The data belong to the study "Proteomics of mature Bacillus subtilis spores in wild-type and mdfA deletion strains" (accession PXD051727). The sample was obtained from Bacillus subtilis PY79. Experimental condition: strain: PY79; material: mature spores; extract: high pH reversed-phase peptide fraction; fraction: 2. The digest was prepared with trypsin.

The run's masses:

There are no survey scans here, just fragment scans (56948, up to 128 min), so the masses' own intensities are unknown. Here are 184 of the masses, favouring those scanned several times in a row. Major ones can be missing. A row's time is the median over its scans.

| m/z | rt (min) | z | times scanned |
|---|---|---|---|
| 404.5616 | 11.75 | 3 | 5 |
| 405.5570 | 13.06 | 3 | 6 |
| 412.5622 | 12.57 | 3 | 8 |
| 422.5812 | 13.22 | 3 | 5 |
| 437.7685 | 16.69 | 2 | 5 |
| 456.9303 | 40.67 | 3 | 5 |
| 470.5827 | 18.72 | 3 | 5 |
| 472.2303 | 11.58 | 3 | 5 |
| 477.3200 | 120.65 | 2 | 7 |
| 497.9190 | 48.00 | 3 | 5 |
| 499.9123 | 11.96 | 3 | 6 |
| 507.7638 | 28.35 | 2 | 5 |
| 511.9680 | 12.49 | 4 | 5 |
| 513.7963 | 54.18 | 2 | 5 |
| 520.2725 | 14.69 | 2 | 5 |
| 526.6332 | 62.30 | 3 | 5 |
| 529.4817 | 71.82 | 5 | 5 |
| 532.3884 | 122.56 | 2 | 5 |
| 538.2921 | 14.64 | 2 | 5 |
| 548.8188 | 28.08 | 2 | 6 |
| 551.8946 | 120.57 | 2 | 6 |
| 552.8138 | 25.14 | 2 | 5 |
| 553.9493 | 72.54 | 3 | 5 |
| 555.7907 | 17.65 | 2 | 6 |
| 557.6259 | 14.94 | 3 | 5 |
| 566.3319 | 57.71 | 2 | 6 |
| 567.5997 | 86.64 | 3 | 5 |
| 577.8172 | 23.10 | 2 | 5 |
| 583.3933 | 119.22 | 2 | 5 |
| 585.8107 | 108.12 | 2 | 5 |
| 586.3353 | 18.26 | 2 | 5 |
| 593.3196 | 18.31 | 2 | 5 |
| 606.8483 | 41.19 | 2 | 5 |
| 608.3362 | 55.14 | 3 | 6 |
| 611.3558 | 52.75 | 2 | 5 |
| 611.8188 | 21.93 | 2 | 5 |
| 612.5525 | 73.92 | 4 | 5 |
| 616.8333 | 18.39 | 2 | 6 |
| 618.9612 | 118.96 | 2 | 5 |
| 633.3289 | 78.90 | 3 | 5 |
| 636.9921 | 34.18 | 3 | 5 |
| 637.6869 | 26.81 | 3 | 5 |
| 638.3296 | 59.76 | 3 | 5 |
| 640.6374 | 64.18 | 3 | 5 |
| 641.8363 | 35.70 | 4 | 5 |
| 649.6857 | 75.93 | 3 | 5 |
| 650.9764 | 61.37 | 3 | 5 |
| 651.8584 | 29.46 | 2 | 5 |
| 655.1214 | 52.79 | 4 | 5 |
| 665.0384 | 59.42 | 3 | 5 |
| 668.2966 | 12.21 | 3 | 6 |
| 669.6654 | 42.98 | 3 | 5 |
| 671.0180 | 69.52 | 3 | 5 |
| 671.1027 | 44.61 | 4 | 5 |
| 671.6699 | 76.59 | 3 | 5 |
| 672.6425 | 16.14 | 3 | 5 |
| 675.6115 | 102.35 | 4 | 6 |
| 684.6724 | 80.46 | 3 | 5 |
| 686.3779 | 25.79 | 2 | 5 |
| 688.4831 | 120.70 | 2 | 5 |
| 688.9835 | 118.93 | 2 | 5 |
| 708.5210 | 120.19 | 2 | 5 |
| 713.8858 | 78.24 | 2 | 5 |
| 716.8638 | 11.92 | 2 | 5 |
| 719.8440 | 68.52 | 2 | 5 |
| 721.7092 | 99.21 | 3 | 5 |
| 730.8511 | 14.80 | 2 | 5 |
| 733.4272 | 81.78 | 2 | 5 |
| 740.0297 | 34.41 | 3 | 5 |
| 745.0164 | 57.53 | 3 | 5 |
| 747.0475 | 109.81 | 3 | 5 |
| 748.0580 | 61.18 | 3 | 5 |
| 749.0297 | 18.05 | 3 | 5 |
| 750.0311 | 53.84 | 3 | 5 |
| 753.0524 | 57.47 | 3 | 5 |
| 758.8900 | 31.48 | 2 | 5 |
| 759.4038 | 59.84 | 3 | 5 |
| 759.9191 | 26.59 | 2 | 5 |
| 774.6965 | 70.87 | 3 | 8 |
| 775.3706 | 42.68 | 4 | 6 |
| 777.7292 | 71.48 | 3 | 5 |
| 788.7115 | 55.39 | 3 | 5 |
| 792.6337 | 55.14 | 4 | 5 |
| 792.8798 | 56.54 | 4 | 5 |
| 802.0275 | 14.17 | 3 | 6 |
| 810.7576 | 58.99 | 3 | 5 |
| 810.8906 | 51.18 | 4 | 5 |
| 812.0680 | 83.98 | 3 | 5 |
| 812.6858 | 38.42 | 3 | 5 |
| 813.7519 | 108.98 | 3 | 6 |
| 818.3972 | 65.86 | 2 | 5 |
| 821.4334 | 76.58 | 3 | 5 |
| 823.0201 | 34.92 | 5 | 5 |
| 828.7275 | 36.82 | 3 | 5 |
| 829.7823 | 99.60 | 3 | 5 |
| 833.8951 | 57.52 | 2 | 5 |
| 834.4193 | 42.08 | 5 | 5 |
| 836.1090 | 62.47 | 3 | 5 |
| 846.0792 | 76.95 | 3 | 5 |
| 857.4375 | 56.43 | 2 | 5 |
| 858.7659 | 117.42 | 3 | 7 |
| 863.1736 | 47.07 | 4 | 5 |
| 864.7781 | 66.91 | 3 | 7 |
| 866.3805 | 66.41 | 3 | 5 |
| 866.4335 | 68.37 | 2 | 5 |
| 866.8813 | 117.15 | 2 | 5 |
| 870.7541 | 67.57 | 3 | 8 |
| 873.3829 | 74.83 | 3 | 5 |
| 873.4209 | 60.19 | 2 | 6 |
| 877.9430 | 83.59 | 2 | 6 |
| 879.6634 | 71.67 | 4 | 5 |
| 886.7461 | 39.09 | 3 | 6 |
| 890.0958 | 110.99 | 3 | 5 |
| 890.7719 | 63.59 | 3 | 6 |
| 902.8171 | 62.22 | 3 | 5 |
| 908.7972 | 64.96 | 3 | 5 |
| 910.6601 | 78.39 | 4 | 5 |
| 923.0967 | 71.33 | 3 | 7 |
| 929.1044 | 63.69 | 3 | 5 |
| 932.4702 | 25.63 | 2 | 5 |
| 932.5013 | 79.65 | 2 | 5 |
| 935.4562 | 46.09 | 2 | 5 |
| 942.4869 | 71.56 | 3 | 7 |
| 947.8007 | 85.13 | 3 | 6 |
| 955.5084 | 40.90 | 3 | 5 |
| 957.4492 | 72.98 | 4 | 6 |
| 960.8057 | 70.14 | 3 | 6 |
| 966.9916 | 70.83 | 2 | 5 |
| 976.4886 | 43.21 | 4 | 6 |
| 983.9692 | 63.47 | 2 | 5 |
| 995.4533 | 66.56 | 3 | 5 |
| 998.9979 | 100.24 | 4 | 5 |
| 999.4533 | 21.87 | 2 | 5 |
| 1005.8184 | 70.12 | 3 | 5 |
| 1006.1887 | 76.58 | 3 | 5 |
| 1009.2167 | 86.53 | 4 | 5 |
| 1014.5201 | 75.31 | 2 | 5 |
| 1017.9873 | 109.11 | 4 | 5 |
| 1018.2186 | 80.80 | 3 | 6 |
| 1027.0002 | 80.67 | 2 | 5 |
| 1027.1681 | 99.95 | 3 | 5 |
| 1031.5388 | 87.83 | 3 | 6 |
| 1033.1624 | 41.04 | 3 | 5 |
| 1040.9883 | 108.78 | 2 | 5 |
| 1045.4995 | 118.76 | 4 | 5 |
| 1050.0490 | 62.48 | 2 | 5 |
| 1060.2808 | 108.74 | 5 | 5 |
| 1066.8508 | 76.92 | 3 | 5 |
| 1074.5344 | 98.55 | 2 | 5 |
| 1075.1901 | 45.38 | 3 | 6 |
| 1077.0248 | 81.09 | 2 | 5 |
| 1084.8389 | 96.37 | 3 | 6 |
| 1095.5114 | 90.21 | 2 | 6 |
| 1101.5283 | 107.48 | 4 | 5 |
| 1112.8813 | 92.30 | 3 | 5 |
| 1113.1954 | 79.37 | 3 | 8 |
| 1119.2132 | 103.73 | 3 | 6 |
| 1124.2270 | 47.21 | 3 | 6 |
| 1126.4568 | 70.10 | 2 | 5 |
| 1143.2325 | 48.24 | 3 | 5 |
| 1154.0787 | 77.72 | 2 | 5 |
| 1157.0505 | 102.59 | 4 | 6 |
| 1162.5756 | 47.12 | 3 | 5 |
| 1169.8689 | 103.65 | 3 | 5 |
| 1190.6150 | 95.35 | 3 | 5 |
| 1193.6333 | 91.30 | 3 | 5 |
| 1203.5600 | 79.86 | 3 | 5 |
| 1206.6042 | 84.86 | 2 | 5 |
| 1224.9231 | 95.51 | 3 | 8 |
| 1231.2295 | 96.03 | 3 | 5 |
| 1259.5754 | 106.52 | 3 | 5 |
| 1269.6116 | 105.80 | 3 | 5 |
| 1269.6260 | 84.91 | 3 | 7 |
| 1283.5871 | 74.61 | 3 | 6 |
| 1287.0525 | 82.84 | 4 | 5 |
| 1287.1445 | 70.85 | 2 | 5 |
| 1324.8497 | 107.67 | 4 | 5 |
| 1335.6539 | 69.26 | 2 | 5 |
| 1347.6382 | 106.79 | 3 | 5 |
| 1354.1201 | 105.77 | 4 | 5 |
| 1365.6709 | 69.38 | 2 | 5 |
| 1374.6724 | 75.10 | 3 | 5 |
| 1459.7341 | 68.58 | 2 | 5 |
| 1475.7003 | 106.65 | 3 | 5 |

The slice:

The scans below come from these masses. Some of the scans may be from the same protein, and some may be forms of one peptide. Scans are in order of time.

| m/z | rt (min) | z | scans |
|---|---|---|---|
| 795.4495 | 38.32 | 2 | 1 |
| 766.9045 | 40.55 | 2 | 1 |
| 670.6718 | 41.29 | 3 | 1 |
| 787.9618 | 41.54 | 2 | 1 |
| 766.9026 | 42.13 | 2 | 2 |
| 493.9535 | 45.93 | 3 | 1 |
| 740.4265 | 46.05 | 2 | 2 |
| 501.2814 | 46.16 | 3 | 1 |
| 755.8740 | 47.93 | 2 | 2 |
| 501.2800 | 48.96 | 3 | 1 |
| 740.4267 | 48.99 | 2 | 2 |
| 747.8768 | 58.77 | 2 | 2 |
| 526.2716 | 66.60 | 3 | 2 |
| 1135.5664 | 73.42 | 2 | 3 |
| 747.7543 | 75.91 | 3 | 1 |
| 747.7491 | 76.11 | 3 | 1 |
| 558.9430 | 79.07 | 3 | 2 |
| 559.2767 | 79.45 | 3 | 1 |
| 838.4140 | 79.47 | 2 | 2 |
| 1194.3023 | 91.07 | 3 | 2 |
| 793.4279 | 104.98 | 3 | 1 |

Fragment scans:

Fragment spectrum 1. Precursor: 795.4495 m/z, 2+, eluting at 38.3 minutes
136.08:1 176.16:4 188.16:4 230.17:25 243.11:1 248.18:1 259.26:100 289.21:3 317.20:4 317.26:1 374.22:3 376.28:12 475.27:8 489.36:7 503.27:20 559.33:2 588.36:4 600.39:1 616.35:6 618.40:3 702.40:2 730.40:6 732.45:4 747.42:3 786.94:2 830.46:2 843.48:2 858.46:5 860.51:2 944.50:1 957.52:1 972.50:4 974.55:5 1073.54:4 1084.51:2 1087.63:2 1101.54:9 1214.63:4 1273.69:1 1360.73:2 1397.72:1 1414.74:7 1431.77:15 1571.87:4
Proposed peptide: (+229.16)-SGEINQNELK(+229.16) 0.99
Peak annotations: cleaved tag = 230.17, a(1) = 289.21, b(1) = 317.20, b(2) = 374.22, y(1) = 376.28, a(3) = 475.27, y(2) = 489.36, b(3) = 503.27, a(4) = 588.36, y(3)-H2O = 600.39, b(4) = 616.35, y(3) = 618.40, a(5) = 702.40, b(5) = 730.40, y(4) = 732.45, precursor-NH3²⁺ = 786.94, a(6) = 830.46, y(5)-NH3 = 843.48, b(6) = 858.46, y(5) = 860.51, a(7) = 944.50, y(6)-NH3 = 957.52, b(7) = 972.50, y(6) = 974.55, a(8) = 1073.54, b(8)-NH3 = 1084.51, y(7) = 1087.63, b(8) = 1101.54, b(9) = 1214.63, y(9) = 1273.69

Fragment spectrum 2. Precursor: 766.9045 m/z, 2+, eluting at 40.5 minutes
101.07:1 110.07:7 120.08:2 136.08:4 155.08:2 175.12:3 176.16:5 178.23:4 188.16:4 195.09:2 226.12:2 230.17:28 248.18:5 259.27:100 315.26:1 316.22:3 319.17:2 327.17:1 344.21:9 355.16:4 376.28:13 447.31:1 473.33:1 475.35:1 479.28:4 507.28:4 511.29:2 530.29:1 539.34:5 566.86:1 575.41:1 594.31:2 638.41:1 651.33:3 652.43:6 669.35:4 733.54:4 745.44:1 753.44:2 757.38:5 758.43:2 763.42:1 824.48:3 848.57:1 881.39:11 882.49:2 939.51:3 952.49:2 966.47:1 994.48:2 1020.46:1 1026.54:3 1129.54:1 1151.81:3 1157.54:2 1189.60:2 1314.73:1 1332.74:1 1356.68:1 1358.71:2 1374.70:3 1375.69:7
Proposed peptide: (+229.16)-NYSGN(+0.98)DIYK(+229.16) 0.90
Peak annotations: Imm-Y = 136.08, cleaved tag = 230.17, a(1) = 316.22, b(1) = 344.21, y(1) = 376.28, a(2) = 479.28, b(2) = 507.28, y(2) = 539.34, b(3) = 594.31, b(4) = 651.33, y(3) = 652.43, b(6) = 881.39, y(5) = 882.49, y(6) = 939.51, a(7) = 966.47, b(7) = 994.48, y(7) = 1026.54, a(8) = 1129.54, b(8) = 1157.54, y(8) = 1189.60

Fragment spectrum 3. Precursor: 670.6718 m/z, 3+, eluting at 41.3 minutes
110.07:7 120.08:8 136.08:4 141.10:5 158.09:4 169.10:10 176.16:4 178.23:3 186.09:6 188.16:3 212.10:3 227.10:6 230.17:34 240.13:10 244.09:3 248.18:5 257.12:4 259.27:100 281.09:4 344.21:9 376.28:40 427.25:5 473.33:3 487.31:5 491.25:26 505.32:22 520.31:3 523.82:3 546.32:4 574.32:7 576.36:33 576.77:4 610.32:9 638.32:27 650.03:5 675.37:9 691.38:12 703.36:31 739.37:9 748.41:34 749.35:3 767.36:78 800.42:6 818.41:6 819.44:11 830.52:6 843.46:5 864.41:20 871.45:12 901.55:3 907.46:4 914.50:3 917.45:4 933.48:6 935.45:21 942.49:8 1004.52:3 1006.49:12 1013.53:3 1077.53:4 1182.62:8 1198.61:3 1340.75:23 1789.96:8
Proposed peptide: (+229.16)-NM(+15.99)FEPAAANAGDAEK(+229.16) 0.99
Peak annotations: Imm-F = 120.08, int PA-CO = 141.10, int AN-CO = 158.09, int PA = 169.10, int AN = 186.09, int EP = 227.10, cleaved tag = 230.17, int PAA = 240.13, int AGD = 244.09, int AAN = 257.12, b(1) = 344.21, y(1) = 376.28, b(2)-CH4SO = 427.25, y(2)-H2O = 487.31, b(2) = 491.25, y(2) = 505.32, b(3)-CH4SO = 574.32, y(3) = 576.36, a(3) = 610.32, b(3) = 638.32, y(4) = 691.38, b(4)-CH4SO = 703.36, a(4) = 739.37, y(5) = 748.41, b(4)-H2O = 749.35, b(4) = 767.36, b(5)-CH4SO = 800.42, y(6) = 819.44, b(5) = 864.41, b(6)-CH4SO = 871.45, a(6) = 907.46, b(6)-H2O = 917.45, y(7) = 933.48, b(6) = 935.45, b(7)-CH4SO = 942.49, y(8) = 1004.52, b(7) = 1006.49, b(8)-CH4SO = 1013.53, b(8) = 1077.53, b(10)-CH4SO = 1198.61

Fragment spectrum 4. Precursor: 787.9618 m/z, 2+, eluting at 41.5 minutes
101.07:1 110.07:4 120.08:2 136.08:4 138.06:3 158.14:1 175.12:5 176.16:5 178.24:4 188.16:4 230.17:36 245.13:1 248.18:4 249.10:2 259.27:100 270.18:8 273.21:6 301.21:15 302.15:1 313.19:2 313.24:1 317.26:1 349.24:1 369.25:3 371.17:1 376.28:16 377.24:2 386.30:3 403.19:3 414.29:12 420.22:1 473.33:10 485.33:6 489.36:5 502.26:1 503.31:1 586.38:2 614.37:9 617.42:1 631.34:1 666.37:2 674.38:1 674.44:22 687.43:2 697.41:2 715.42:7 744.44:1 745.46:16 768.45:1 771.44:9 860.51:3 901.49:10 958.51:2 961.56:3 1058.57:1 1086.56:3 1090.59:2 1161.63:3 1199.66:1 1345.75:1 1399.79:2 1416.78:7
Proposed peptide: (+229.16)-AIAETAN(+0.98)GQIK(+229.16) 0.99
Peak annotations: Imm-Q = 101.07, cleaved tag = 230.17, a(1) = 273.21, b(1) = 301.21, y(1) = 376.28, a(2) = 386.30, b(2) = 414.29, b(3) = 485.33, y(2) = 489.36, a(4) = 586.38, b(4) = 614.37, y(3) = 617.42, y(4) = 674.44, a(5) = 687.43, b(5)-H2O = 697.41, b(5) = 715.42, b(6)-H2O = 768.45, y(6) = 860.51, b(7) = 901.49, b(8) = 958.51, y(7) = 961.56, a(9) = 1058.57, b(9) = 1086.56, y(8) = 1090.59, y(9) = 1161.63, b(10) = 1199.66

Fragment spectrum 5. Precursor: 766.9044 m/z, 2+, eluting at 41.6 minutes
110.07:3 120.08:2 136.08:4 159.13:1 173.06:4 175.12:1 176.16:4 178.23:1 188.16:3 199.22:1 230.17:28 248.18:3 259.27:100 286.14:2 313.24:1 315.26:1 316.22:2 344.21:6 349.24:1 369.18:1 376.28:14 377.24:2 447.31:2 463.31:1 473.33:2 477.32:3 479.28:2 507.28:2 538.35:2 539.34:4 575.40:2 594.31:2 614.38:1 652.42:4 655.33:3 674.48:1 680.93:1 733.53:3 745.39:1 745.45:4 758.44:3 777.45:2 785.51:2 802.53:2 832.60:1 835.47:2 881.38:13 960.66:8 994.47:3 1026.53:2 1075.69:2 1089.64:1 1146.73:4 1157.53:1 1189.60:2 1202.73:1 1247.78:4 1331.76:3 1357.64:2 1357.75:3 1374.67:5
The same precursor as scan 2. Recurring here: that scan's b(6), b(7), b(8), y(1), y(2), y(3), y(7) and y(8).
Proposed peptide: (+229.16)-NYSGN(+0.98)DIYK(+229.16) 0.85
Peak annotations: Imm-Y = 136.08, cleaved tag = 230.17, a(1) = 316.22, b(1) = 344.21, y(1) = 376.28, a(2) = 479.28, b(2) = 507.28, y(2) = 539.34, b(3) = 594.31, y(3) = 652.42, b(6) = 881.38, b(7) = 994.47, y(7) = 1026.53, b(8) = 1157.53, y(8) = 1189.60

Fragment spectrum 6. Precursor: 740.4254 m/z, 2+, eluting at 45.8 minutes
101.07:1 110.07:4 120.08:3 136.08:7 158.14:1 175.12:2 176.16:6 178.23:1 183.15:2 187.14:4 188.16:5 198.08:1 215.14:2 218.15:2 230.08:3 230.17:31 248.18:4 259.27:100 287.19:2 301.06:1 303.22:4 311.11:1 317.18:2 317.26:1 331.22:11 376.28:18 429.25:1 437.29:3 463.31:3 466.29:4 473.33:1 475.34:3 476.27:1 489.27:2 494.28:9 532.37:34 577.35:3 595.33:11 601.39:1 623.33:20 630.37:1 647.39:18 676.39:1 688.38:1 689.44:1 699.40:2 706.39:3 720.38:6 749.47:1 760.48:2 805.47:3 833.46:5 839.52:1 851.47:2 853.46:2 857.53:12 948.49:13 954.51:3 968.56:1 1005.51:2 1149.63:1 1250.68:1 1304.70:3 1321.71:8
Proposed peptide: (+229.16)-TYEPIDGVK(+229.16) 0.99
Peak annotations: Imm-Y = 136.08, cleaved tag = 230.17, a(1) = 303.22, b(1) = 331.22, y(1) = 376.28, a(2) = 466.29, y(2) = 475.34, b(2)-H2O = 476.27, b(2) = 494.28, y(3) = 532.37, a(3) = 595.33, b(3) = 623.33, y(4)-NH3 = 630.37, y(4) = 647.39, b(4) = 720.38, y(5) = 760.48, a(5) = 805.47, b(5) = 833.46, y(6)-H2O = 839.52, y(6) = 857.53, b(6) = 948.49, y(7)-H2O = 968.56, b(7) = 1005.51, y(8) = 1149.63

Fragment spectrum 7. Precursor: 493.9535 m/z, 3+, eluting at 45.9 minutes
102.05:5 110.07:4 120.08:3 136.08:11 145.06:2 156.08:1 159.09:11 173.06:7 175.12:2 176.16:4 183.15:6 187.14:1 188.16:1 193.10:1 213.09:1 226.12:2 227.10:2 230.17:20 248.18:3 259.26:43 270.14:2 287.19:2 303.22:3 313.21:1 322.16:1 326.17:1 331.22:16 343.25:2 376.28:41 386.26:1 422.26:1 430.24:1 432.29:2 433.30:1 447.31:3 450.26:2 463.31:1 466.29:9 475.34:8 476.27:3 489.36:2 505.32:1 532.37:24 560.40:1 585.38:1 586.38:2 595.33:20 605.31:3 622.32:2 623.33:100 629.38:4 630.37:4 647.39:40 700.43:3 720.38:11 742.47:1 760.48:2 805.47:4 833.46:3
Same neutral mass as scan 6, at another charge and at about the same time. The peaks in common include that scan's b(3), b(4), b(5), y(1), y(2), y(3), y(4) and y(5).
Proposed peptide: (+229.16)-TYEPIDGVK(+229.16) 0.99
Peak annotations: Imm-E = 102.05, Imm-Y = 136.08, int DG-CO = 145.06, int DG = 173.06, int EP = 227.10, cleaved tag = 230.17, a(1) = 303.22, int PID = 326.17, b(1) = 331.22, y(1) = 376.28, a(2) = 466.29, y(2) = 475.34, b(2)-H2O = 476.27, y(3) = 532.37, a(3) = 595.33, b(3)-H2O = 605.31, b(3) = 623.33, y(4)-H2O = 629.38, y(4)-NH3 = 630.37, y(4) = 647.39, b(4) = 720.38, y(5)-H2O = 742.47, y(5) = 760.48, a(5) = 805.47, b(5) = 833.46

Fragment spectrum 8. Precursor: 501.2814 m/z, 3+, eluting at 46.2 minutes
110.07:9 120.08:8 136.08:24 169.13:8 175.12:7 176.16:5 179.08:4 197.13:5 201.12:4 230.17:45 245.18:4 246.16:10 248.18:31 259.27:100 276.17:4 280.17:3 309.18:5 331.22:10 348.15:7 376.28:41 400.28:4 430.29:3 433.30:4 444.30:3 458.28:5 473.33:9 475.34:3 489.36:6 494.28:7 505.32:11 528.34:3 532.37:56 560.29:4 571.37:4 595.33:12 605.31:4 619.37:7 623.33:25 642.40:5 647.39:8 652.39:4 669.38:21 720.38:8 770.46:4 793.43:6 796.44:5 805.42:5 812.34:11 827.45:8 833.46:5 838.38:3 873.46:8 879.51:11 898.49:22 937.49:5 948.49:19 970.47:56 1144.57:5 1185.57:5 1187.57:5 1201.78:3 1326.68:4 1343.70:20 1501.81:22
Against scan 7, the neutral mass is about 21.98 Da heavier. The peaks in common include that scan's b(1), b(3), b(4), b(5), y(1), y(2) and y(3). Shifted by that mass: that scan's y(4) to 669.38.
Proposed peptide: (+229.16)-TYEPIDGVK(+229.16), carrying a sodium ion in place of a proton (+21.982 Da) at an undetermined site 0.90
Peak annotations: Imm-Y = 136.08, cleaved tag = 230.17, b(1) = 331.22, int PID(+21.98) = 348.15, y(1) = 376.28, y(2) = 475.34, b(2) = 494.28, y(3) = 532.37, a(3) = 595.33, b(3) = 623.33, y(4) = 669.38, b(4) = 720.38, b(5) = 833.46, y(6) = 879.51, b(6) = 970.47

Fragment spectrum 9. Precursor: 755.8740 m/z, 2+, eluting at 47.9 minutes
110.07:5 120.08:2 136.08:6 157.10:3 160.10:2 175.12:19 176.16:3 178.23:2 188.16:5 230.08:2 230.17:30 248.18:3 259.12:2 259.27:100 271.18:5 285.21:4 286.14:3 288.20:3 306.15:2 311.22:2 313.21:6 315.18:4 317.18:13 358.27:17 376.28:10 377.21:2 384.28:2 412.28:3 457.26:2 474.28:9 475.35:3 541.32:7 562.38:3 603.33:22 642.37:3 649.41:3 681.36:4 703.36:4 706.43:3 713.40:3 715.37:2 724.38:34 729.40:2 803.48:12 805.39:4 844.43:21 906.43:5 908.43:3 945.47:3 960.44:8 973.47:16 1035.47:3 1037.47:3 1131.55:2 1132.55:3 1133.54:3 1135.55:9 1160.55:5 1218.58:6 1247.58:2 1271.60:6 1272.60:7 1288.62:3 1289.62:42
Proposed peptide: (+229.16)-M(+15.99)VETSDEWIR 0.90
Peak annotations: y(1) = 175.12, cleaved tag = 230.17, y(2)-NH3 = 271.18, y(2) = 288.20, b(1) = 377.21, b(2)-CH4SO = 412.28, y(3)-NH3 = 457.26, y(3) = 474.28, b(3)-CH4SO = 541.32, y(4) = 603.33, b(4)-CH4SO = 642.37, b(5)-CH4SO = 729.40, y(6) = 805.39, b(6)-CH4SO = 844.43, y(7) = 906.43, b(6) = 908.43, b(7)-CH4SO = 973.47, y(8) = 1035.47, b(7) = 1037.47

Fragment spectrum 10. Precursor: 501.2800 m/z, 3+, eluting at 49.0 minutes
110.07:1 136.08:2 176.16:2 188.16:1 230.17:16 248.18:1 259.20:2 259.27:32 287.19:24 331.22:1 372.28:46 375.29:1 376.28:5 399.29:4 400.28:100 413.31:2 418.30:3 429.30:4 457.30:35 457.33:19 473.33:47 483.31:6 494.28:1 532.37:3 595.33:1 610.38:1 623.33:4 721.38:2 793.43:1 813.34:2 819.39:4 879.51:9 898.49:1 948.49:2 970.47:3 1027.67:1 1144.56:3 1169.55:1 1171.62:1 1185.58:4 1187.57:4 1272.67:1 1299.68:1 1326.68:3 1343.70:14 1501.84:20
Proposed peptide: (+229.16)-TYEPIDGVK(+229.16) with a sodium ion in place of a proton (+21.982 Da) (unlocalised) 0.40
Peak annotations: Imm-Y = 136.08, cleaved tag = 230.17, b(1) = 331.22, y(1) = 376.28, y(2)-H2O = 457.33, b(2) = 494.28, y(3) = 532.37, a(3) = 595.33, b(3) = 623.33, y(6) = 879.51, b(6) = 970.47, y(8) = 1171.62, precursor = 1501.84

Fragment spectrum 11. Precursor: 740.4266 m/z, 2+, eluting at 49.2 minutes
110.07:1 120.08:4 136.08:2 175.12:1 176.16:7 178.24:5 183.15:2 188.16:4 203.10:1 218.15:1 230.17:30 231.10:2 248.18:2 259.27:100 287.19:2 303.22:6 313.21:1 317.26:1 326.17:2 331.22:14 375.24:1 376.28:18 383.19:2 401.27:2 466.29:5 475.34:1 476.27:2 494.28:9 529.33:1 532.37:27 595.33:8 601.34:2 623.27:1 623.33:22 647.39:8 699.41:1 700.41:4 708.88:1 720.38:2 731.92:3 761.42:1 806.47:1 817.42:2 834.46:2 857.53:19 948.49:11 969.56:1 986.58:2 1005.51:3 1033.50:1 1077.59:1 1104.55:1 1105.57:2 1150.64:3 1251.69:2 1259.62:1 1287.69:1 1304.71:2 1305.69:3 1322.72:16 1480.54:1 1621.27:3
Same neutral mass as scan 7, at another charge, but 3 min later. The peaks in common include that scan's b(1), b(3), b(4), y(1), y(2), y(3) and y(4).
Proposed peptide: (+229.16)-TYEPIDGVK(+229.16) 0.99
Peak annotations: Imm-Y = 136.08, cleaved tag = 230.17, a(1) = 303.22, int PID = 326.17, b(1) = 331.22, y(1) = 376.28, int PIDG = 383.19, a(2) = 466.29, y(2) = 475.34, b(2)-H2O = 476.27, b(2) = 494.28, y(3) = 532.37, a(3) = 595.33, b(3) = 623.33, y(4) = 647.39, b(4) = 720.38, y(6) = 857.53, b(6) = 948.49, y(7) = 986.58, b(7) = 1005.51

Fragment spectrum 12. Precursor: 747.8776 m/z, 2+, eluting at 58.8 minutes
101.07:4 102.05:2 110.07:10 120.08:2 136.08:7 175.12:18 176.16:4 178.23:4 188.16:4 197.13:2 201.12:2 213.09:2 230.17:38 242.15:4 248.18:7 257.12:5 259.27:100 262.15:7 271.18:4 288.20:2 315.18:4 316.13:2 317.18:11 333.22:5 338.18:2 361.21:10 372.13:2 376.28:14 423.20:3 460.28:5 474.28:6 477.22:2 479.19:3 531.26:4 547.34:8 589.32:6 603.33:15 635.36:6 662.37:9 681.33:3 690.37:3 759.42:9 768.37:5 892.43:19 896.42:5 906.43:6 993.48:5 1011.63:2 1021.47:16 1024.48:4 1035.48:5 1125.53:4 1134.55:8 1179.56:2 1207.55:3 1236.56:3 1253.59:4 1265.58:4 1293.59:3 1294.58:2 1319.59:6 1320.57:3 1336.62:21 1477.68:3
Against scan 9, the neutral mass is about 15.99 Da lighter. Shared peaks include scan 9's y(1), y(2), y(3), y(4), y(7) and y(8). Moved by the same mass: scan 9's b(1) to 361.21, b(6) to 892.43, b(7) to 1021.47.
Proposed peptide: (+229.16)-MVETSDEWIR 0.99
Peak annotations: Imm-E = 102.05, y(1) = 175.12, cleaved tag = 230.17, y(2)-NH3 = 271.18, y(2) = 288.20, a(1) = 333.22, b(1) = 361.21, b(2) = 460.28, y(3) = 474.28, b(3) = 589.32, y(4) = 603.33, b(4) = 690.37, b(6) = 892.43, y(7) = 906.43, a(7) = 993.48, b(7) = 1021.47, y(8) = 1035.48, y(9) = 1134.55, a(8) = 1179.56, b(8) = 1207.55

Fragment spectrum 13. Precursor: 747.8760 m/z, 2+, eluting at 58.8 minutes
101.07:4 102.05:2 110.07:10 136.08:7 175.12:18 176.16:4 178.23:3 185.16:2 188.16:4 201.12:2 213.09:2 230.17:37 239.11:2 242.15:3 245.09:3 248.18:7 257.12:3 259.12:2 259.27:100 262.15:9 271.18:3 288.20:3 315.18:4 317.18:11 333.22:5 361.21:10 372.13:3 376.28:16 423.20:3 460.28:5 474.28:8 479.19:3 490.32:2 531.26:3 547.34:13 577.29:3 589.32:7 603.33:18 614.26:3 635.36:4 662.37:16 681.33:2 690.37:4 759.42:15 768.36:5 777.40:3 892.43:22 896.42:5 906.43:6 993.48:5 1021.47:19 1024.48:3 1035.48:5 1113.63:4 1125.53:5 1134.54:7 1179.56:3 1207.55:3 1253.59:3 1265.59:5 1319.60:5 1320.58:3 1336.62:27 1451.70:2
The same precursor as scan 12 and at about the same time. The peaks in common include that scan's b(8), y(1), y(2), y(3), y(4), y(7), y(8) and y(9).
Proposed peptide: (+229.16)-MVETSDEWIR 0.99
Peak annotations: Imm-E = 102.05, y(1) = 175.12, cleaved tag = 230.17, y(2)-NH3 = 271.18, y(2) = 288.20, a(1) = 333.22, b(1) = 361.21, b(2) = 460.28, y(3) = 474.28, b(3) = 589.32, y(4) = 603.33, b(4) = 690.37, b(5) = 777.40, b(6) = 892.43, y(7) = 906.43, a(7) = 993.48, b(7) = 1021.47, y(8) = 1035.48, y(9) = 1134.54, a(8) = 1179.56, b(8) = 1207.55

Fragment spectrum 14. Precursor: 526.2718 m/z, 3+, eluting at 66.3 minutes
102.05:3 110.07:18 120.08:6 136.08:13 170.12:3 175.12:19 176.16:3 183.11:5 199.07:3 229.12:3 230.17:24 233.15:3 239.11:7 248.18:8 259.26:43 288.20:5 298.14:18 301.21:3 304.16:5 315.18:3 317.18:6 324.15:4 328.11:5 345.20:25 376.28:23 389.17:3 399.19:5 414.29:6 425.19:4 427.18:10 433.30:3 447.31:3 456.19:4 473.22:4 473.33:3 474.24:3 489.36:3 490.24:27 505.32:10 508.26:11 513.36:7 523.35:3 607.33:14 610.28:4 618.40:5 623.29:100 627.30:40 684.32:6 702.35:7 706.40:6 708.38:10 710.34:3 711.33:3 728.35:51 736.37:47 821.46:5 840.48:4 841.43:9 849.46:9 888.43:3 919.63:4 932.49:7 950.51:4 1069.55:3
Proposed peptide: (+229.16)-N(+0.98)YDLITHWER 0.99
Peak annotations: Imm-E = 102.05, Imm-H = 110.07, Imm-Y = 136.08, y(1) = 175.12, int DL = 229.12, cleaved tag = 230.17, int TH = 239.11, y(2) = 304.16, int HW = 324.15, b(1) = 345.20, int THW = 425.19, y(3)-NH3 = 473.22, y(3) = 490.24, b(2) = 508.26, y(4)-NH3 = 610.28, b(3) = 623.29, y(4) = 627.30, a(4) = 708.38, y(5)-H2O = 710.34, y(5)-NH3 = 711.33, y(5) = 728.35, b(4) = 736.37, a(5) = 821.46, y(6) = 841.43, b(5) = 849.46, b(6)-H2O = 932.49, b(6) = 950.51, y(8) = 1069.55

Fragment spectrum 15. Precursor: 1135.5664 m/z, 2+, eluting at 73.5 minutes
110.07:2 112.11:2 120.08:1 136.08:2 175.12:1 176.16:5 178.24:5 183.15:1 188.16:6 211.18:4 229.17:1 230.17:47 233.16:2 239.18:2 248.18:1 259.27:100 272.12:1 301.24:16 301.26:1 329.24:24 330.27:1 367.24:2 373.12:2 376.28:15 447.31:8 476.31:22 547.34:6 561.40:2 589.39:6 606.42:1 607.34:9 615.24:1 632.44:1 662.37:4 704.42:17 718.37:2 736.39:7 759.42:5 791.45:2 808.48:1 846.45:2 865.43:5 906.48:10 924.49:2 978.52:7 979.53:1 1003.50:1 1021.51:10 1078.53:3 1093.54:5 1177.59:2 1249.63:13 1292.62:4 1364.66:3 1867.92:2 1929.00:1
Proposed peptide: (+229.16)-VFIDSDDGVDIEEC(+57.02)AK(+229.16) 0.99
Peak annotations: Imm-F = 120.08, cleaved tag = 230.17, int DGV = 272.12, a(1) = 301.24, b(1) = 329.24, y(1) = 376.28, y(2) = 447.31, b(2) = 476.31, a(3) = 561.40, b(3) = 589.39, y(3) = 607.34, b(4) = 704.42, y(4)-H2O = 718.37, y(4) = 736.39, b(5) = 791.45, y(5) = 865.43, b(6) = 906.48, y(6) = 978.52, b(7)-H2O = 1003.50, b(7) = 1021.51, b(8) = 1078.53, y(7) = 1093.54, b(9) = 1177.59, y(9) = 1249.63, b(10) = 1292.62, y(10) = 1364.66

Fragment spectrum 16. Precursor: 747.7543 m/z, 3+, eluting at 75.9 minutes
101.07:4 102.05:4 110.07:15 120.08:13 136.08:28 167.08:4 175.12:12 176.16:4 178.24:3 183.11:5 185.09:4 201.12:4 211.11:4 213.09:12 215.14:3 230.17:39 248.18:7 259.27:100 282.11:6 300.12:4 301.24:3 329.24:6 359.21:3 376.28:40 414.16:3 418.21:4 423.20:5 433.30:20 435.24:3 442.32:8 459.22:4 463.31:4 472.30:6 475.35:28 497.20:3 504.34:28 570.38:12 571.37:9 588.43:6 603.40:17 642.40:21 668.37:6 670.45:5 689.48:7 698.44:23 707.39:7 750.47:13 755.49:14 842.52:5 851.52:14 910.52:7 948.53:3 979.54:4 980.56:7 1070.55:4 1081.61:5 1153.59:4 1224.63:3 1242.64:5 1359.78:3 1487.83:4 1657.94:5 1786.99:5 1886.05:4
Proposed peptide: (+229.16)-EIVAISSEDSYETIVK(+229.16) 0.90
Peak annotations: Imm-E = 102.05, Imm-Y = 136.08, cleaved tag = 230.17, b(1) = 359.21, y(1) = 376.28, b(2) = 472.30, y(2) = 475.35, b(3) = 571.37, y(3) = 588.43, b(4) = 642.40, y(4) = 689.48, b(5) = 755.49, b(6) = 842.52, b(10)-H2O = 1242.64

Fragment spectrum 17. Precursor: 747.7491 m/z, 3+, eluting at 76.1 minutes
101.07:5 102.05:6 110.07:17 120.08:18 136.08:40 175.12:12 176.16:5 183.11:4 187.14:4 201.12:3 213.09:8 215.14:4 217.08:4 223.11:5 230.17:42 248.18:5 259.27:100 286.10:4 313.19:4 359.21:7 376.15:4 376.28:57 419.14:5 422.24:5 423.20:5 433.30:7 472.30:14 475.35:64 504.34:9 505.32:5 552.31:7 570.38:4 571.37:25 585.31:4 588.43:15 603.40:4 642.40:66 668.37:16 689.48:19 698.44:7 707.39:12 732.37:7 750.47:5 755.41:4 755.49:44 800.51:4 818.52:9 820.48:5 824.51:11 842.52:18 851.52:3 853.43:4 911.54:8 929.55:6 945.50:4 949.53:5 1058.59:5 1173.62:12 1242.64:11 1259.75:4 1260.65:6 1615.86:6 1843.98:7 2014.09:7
The same precursor as scan 16 and at about the same time. Recurring here: scan 16's b(3), b(4), b(5), b(6), y(1), y(2), y(3) and y(4).
Proposed peptide: (+229.16)-EIVAISSEDSYETIVK(+229.16) 0.99
Peak annotations: Imm-E = 102.05, Imm-Y = 136.08, int IS-H2O = 183.11, int TI-CO = 187.14, int IS = 201.12, int TI = 215.14, int SE = 217.08, cleaved tag = 230.17, b(1) = 359.21, y(1) = 376.28, int SSED = 419.14, b(2) = 472.30, y(2) = 475.35, b(3) = 571.37, y(3) = 588.43, b(4) = 642.40, y(4) = 689.48, b(5) = 755.49, y(5)-H2O = 800.51, y(5) = 818.52, b(6)-H2O = 824.51, b(6) = 842.52, b(7)-H2O = 911.54, b(7) = 929.55, b(8) = 1058.59, b(9) = 1173.62, b(10)-H2O = 1242.64, b(10) = 1260.65

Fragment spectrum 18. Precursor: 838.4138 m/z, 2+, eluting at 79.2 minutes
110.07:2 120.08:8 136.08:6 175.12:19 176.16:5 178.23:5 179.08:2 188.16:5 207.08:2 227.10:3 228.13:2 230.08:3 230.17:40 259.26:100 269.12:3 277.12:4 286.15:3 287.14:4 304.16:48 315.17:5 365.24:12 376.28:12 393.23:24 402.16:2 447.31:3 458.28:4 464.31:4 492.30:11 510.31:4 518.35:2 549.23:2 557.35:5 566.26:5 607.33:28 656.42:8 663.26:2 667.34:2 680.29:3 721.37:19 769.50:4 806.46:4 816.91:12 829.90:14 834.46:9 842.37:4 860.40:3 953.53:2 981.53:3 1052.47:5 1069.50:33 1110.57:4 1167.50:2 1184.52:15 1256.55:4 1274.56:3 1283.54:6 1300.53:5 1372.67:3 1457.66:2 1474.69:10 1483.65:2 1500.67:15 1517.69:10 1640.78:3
Proposed peptide: (+229.16)-YVN(+0.98)NIFEFDER 0.99
Peak annotations: Imm-F = 120.08, Imm-Y = 136.08, y(1) = 175.12, int NI = 228.13, int N(+0.98)N = 230.08, cleaved tag = 230.17, int FE = 277.12, y(2)-H2O = 286.15, y(2)-NH3 = 287.14, y(2) = 304.16, a(1) = 365.24, b(1) = 393.23, y(3)-NH3 = 402.16, a(2) = 464.31, b(2) = 492.30, y(4)-NH3 = 549.23, y(4) = 566.26, b(3) = 607.33, b(4) = 721.37, a(5) = 806.46, precursor-NH3²⁺ = 829.90, b(5) = 834.46, y(6) = 842.37, a(6) = 953.53, b(6) = 981.53, y(8)-NH3 = 1052.47, y(8) = 1069.50, b(7) = 1110.57, y(9)-NH3 = 1167.50, y(9) = 1184.52, b(9) = 1372.67

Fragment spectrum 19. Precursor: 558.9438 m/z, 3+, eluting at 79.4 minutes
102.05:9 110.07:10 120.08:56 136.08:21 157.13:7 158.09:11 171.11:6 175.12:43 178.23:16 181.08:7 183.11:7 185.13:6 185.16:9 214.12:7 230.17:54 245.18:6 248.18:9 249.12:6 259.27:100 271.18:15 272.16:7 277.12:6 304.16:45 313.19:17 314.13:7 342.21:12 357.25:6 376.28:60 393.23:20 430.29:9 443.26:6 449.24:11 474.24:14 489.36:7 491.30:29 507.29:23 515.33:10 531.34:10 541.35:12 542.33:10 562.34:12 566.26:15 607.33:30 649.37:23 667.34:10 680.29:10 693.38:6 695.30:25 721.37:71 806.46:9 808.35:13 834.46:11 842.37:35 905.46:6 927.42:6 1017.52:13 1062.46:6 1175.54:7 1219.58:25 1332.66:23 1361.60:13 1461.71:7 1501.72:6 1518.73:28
Relative to scan 18, this peptide measures about 1.00 Da lighter. Shared peaks include scan 18's b(1), y(1), y(2), y(4) and y(6).
Proposed peptide: (+229.16)-YVNNIFEFDER 0.90
Peak annotations: Imm-E = 102.05, Imm-F = 120.08, Imm-Y = 136.08, y(1)-NH3 = 158.09, y(1) = 175.12, cleaved tag = 230.17, y(2) = 304.16, b(1) = 393.23, y(4) = 566.26, y(5) = 695.30, y(6) = 842.37

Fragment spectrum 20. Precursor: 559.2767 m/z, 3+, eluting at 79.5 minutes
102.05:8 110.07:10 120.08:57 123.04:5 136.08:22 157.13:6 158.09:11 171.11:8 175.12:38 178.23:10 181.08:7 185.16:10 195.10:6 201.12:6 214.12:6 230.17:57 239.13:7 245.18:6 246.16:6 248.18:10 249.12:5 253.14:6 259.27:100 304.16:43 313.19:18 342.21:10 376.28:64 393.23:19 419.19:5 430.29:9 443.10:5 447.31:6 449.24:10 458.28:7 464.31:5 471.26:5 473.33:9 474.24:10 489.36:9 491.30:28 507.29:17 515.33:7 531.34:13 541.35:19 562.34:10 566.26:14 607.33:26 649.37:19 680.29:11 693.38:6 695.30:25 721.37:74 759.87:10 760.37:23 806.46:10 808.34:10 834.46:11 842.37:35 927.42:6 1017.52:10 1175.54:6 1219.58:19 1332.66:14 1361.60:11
The same neutral mass as scan 18, in a different charge state and at about the same time. The peaks in common include scan 18's b(1), b(3), b(4), b(5), y(1), y(2), y(4) and y(6).
Proposed peptide: (+229.16)-YVN(+0.98)NIFEFDER 0.95
Peak annotations: Imm-E = 102.05, Imm-F = 120.08, Imm-Y = 136.08, y(1)-NH3 = 158.09, y(1) = 175.12, cleaved tag = 230.17, y(2) = 304.16, b(1) = 393.23, y(3) = 419.19, a(2) = 464.31, y(4) = 566.26, b(3) = 607.33, a(4) = 693.38, y(5) = 695.30, b(4) = 721.37, a(5) = 806.46, b(5) = 834.46, y(6) = 842.37

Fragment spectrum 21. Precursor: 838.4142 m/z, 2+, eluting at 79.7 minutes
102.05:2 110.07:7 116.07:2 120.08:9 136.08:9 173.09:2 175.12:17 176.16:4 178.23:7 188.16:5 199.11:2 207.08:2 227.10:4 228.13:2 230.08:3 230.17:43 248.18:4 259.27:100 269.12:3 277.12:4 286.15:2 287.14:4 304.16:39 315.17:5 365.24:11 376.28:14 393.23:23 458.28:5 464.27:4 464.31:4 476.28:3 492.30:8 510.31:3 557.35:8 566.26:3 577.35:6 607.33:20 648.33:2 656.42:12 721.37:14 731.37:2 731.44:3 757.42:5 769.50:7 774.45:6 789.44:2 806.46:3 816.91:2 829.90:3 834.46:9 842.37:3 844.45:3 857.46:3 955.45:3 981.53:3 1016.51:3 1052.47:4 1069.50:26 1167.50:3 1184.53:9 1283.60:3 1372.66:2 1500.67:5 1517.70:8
Same precursor as scan 18. The peaks in common include that scan's b(6), b(9), y(1), y(2), y(4), y(6), y(8) and y(9).
Proposed peptide: (+229.16)-YVN(+0.98)NIFEFDER 0.99
Peak annotations: Imm-E = 102.05, Imm-F = 120.08, Imm-Y = 136.08, y(1) = 175.12, int NI = 228.13, int N(+0.98)N = 230.08, cleaved tag = 230.17, int FE = 277.12, y(2)-H2O = 286.15, y(2)-NH3 = 287.14, y(2) = 304.16, a(1) = 365.24, b(1) = 393.23, a(2) = 464.31, b(2) = 492.30, y(4) = 566.26, b(3) = 607.33, b(4) = 721.37, a(5) = 806.46, precursor-NH3²⁺ = 829.90, b(5) = 834.46, y(6) = 842.37, y(7) = 955.45, b(6) = 981.53, y(8)-NH3 = 1052.47, y(8) = 1069.50, y(9)-NH3 = 1167.50, y(9) = 1184.53, y(10) = 1283.60, b(9) = 1372.66

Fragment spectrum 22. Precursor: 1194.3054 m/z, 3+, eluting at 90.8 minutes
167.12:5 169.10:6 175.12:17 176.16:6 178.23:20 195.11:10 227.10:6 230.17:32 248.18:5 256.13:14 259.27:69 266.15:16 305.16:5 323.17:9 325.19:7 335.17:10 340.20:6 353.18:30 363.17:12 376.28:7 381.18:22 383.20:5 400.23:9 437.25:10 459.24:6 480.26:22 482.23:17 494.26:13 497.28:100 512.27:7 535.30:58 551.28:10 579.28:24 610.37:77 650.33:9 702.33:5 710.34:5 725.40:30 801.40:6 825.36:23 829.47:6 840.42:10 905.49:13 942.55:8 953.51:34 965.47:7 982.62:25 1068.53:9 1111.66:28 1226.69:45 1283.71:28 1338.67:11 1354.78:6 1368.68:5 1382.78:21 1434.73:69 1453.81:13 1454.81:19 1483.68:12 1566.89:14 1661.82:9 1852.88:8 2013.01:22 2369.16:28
Proposed peptide: no reliable match

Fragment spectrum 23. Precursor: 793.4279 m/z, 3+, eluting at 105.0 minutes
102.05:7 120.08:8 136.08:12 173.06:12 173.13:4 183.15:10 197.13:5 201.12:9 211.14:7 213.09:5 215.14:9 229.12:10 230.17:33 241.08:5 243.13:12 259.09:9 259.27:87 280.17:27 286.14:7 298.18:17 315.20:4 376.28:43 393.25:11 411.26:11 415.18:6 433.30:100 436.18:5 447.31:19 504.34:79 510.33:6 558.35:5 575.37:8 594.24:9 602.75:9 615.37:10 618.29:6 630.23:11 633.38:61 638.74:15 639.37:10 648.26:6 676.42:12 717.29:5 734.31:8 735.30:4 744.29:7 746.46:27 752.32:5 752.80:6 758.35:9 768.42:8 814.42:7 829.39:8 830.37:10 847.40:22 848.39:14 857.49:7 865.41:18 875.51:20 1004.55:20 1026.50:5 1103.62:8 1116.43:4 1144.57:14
Proposed peptide: YGNTSAASIPISLVEELEAGK(+229.16) 0.99
Peak annotations: Imm-E = 102.05, Imm-Y = 136.08, int SI-CO = 173.13, int IP-CO = 183.15, int SI = 201.12, int IP = 211.14, int EL-CO = 215.14, int VE = 229.12, cleaved tag = 230.17, int EE-H2O = 241.08, int EL = 243.13, int EE = 259.09, int SIP-H2O = 280.17, int SIP = 298.18, y(1) = 376.28, int SIPI = 411.26, y(2) = 433.30, b(4) = 436.18, y(3) = 504.34, int PISLV = 510.33, y(4)-H2O = 615.37, y(4) = 633.38, int PISLVE = 639.37, b(7)-NH3 = 648.26, b(8)-H2O = 734.31, b(8)-NH3 = 735.30, y(5) = 746.46, b(8) = 752.32, b(9)-H2O = 847.40, b(9)-NH3 = 848.39, y(14)²⁺ = 857.49, b(9) = 865.41, y(6) = 875.51, y(7) = 1004.55, y(8) = 1103.62, b(12)-H2O = 1144.57

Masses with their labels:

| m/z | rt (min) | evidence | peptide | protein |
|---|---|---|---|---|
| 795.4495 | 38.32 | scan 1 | (+229.16)-SGEINQNELK(+229.16) | yrkA |
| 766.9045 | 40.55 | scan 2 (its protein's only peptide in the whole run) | (+229.16)-NYSGN(+0.98)DIYK(+229.16) | abf2 (rests on one peptide) |
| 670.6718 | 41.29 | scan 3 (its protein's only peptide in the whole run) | (+229.16)-NM(+15.99)FEPAAANAGDAEK(+229.16) | oppC (rests on one peptide) |
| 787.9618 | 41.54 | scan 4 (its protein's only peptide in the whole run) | (+229.16)-AIAETAN(+0.98)GQIK(+229.16) | yvlB (rests on one peptide) |
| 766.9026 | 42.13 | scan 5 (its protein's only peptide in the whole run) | (+229.16)-NYSGN(+0.98)DIYK(+229.16) | abf2 (rests on one peptide) |
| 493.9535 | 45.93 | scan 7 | (+229.16)-TYEPIDGVK(+229.16) | rimP |
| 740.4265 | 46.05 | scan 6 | (+229.16)-TYEPIDGVK(+229.16) | rimP |
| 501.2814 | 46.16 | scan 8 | (+229.16)-TYEPIDGVK(+229.16) and a sodium ion in place of a proton (+21.982 Da), position not fixed by the fragments | rimP |
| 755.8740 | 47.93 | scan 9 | (+229.16)-M(+15.99)VETSDEWIR | fabHA |
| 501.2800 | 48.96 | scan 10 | (+229.16)-TYEPIDGVK(+229.16) + a sodium ion in place of a proton (+21.982 Da) (site open) (only a guess) | rimP, if the peptide is right |
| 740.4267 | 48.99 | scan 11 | (+229.16)-TYEPIDGVK(+229.16) | rimP |
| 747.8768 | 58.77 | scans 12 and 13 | (+229.16)-MVETSDEWIR | fabHA |
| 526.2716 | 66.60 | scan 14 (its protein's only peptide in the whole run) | (+229.16)-N(+0.98)YDLITHWER | sodF (rests on one peptide) |
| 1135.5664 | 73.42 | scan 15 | (+229.16)-VFIDSDDGVDIEEC(+57.02)AK(+229.16) | rimP |
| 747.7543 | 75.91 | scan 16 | (+229.16)-EIVAISSEDSYETIVK(+229.16) | yrkA |
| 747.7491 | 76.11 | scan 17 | (+229.16)-EIVAISSEDSYETIVK(+229.16) | yrkA |
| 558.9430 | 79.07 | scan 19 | (+229.16)-YVNNIFEFDER | yrkA |
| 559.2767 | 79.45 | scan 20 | (+229.16)-YVN(+0.98)NIFEFDER | yrkA |
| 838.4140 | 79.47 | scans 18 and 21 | (+229.16)-YVN(+0.98)NIFEFDER | yrkA |
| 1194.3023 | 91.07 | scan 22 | no label | - |
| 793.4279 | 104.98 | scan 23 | YGNTSAASIPISLVEELEAGK(+229.16) | fabHA |

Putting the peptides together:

- Scans 1, 16, 17, 18, 19, 20 and 21: 3 peptides of UPF0053 protein YrkA (yrkA, P54428). These scans cover residues 194-214 and 225-240 of its 434 residues.
- Scans 6, 7, 8, 11 and 15: 2 peptides of Ribosome maturation factor RimP (rimP, P32726). These scans cover residues 40-55 and 105-113 of its 156 residues. Scan 10 may belong here too.
- Scans 9, 12, 13 and 23: 2 peptides of Beta-ketoacyl-[acyl-carrier-protein] synthase III 1 (fabHA, O34746). These scans cover residues 25-34 and 265-285 of its 312 residues.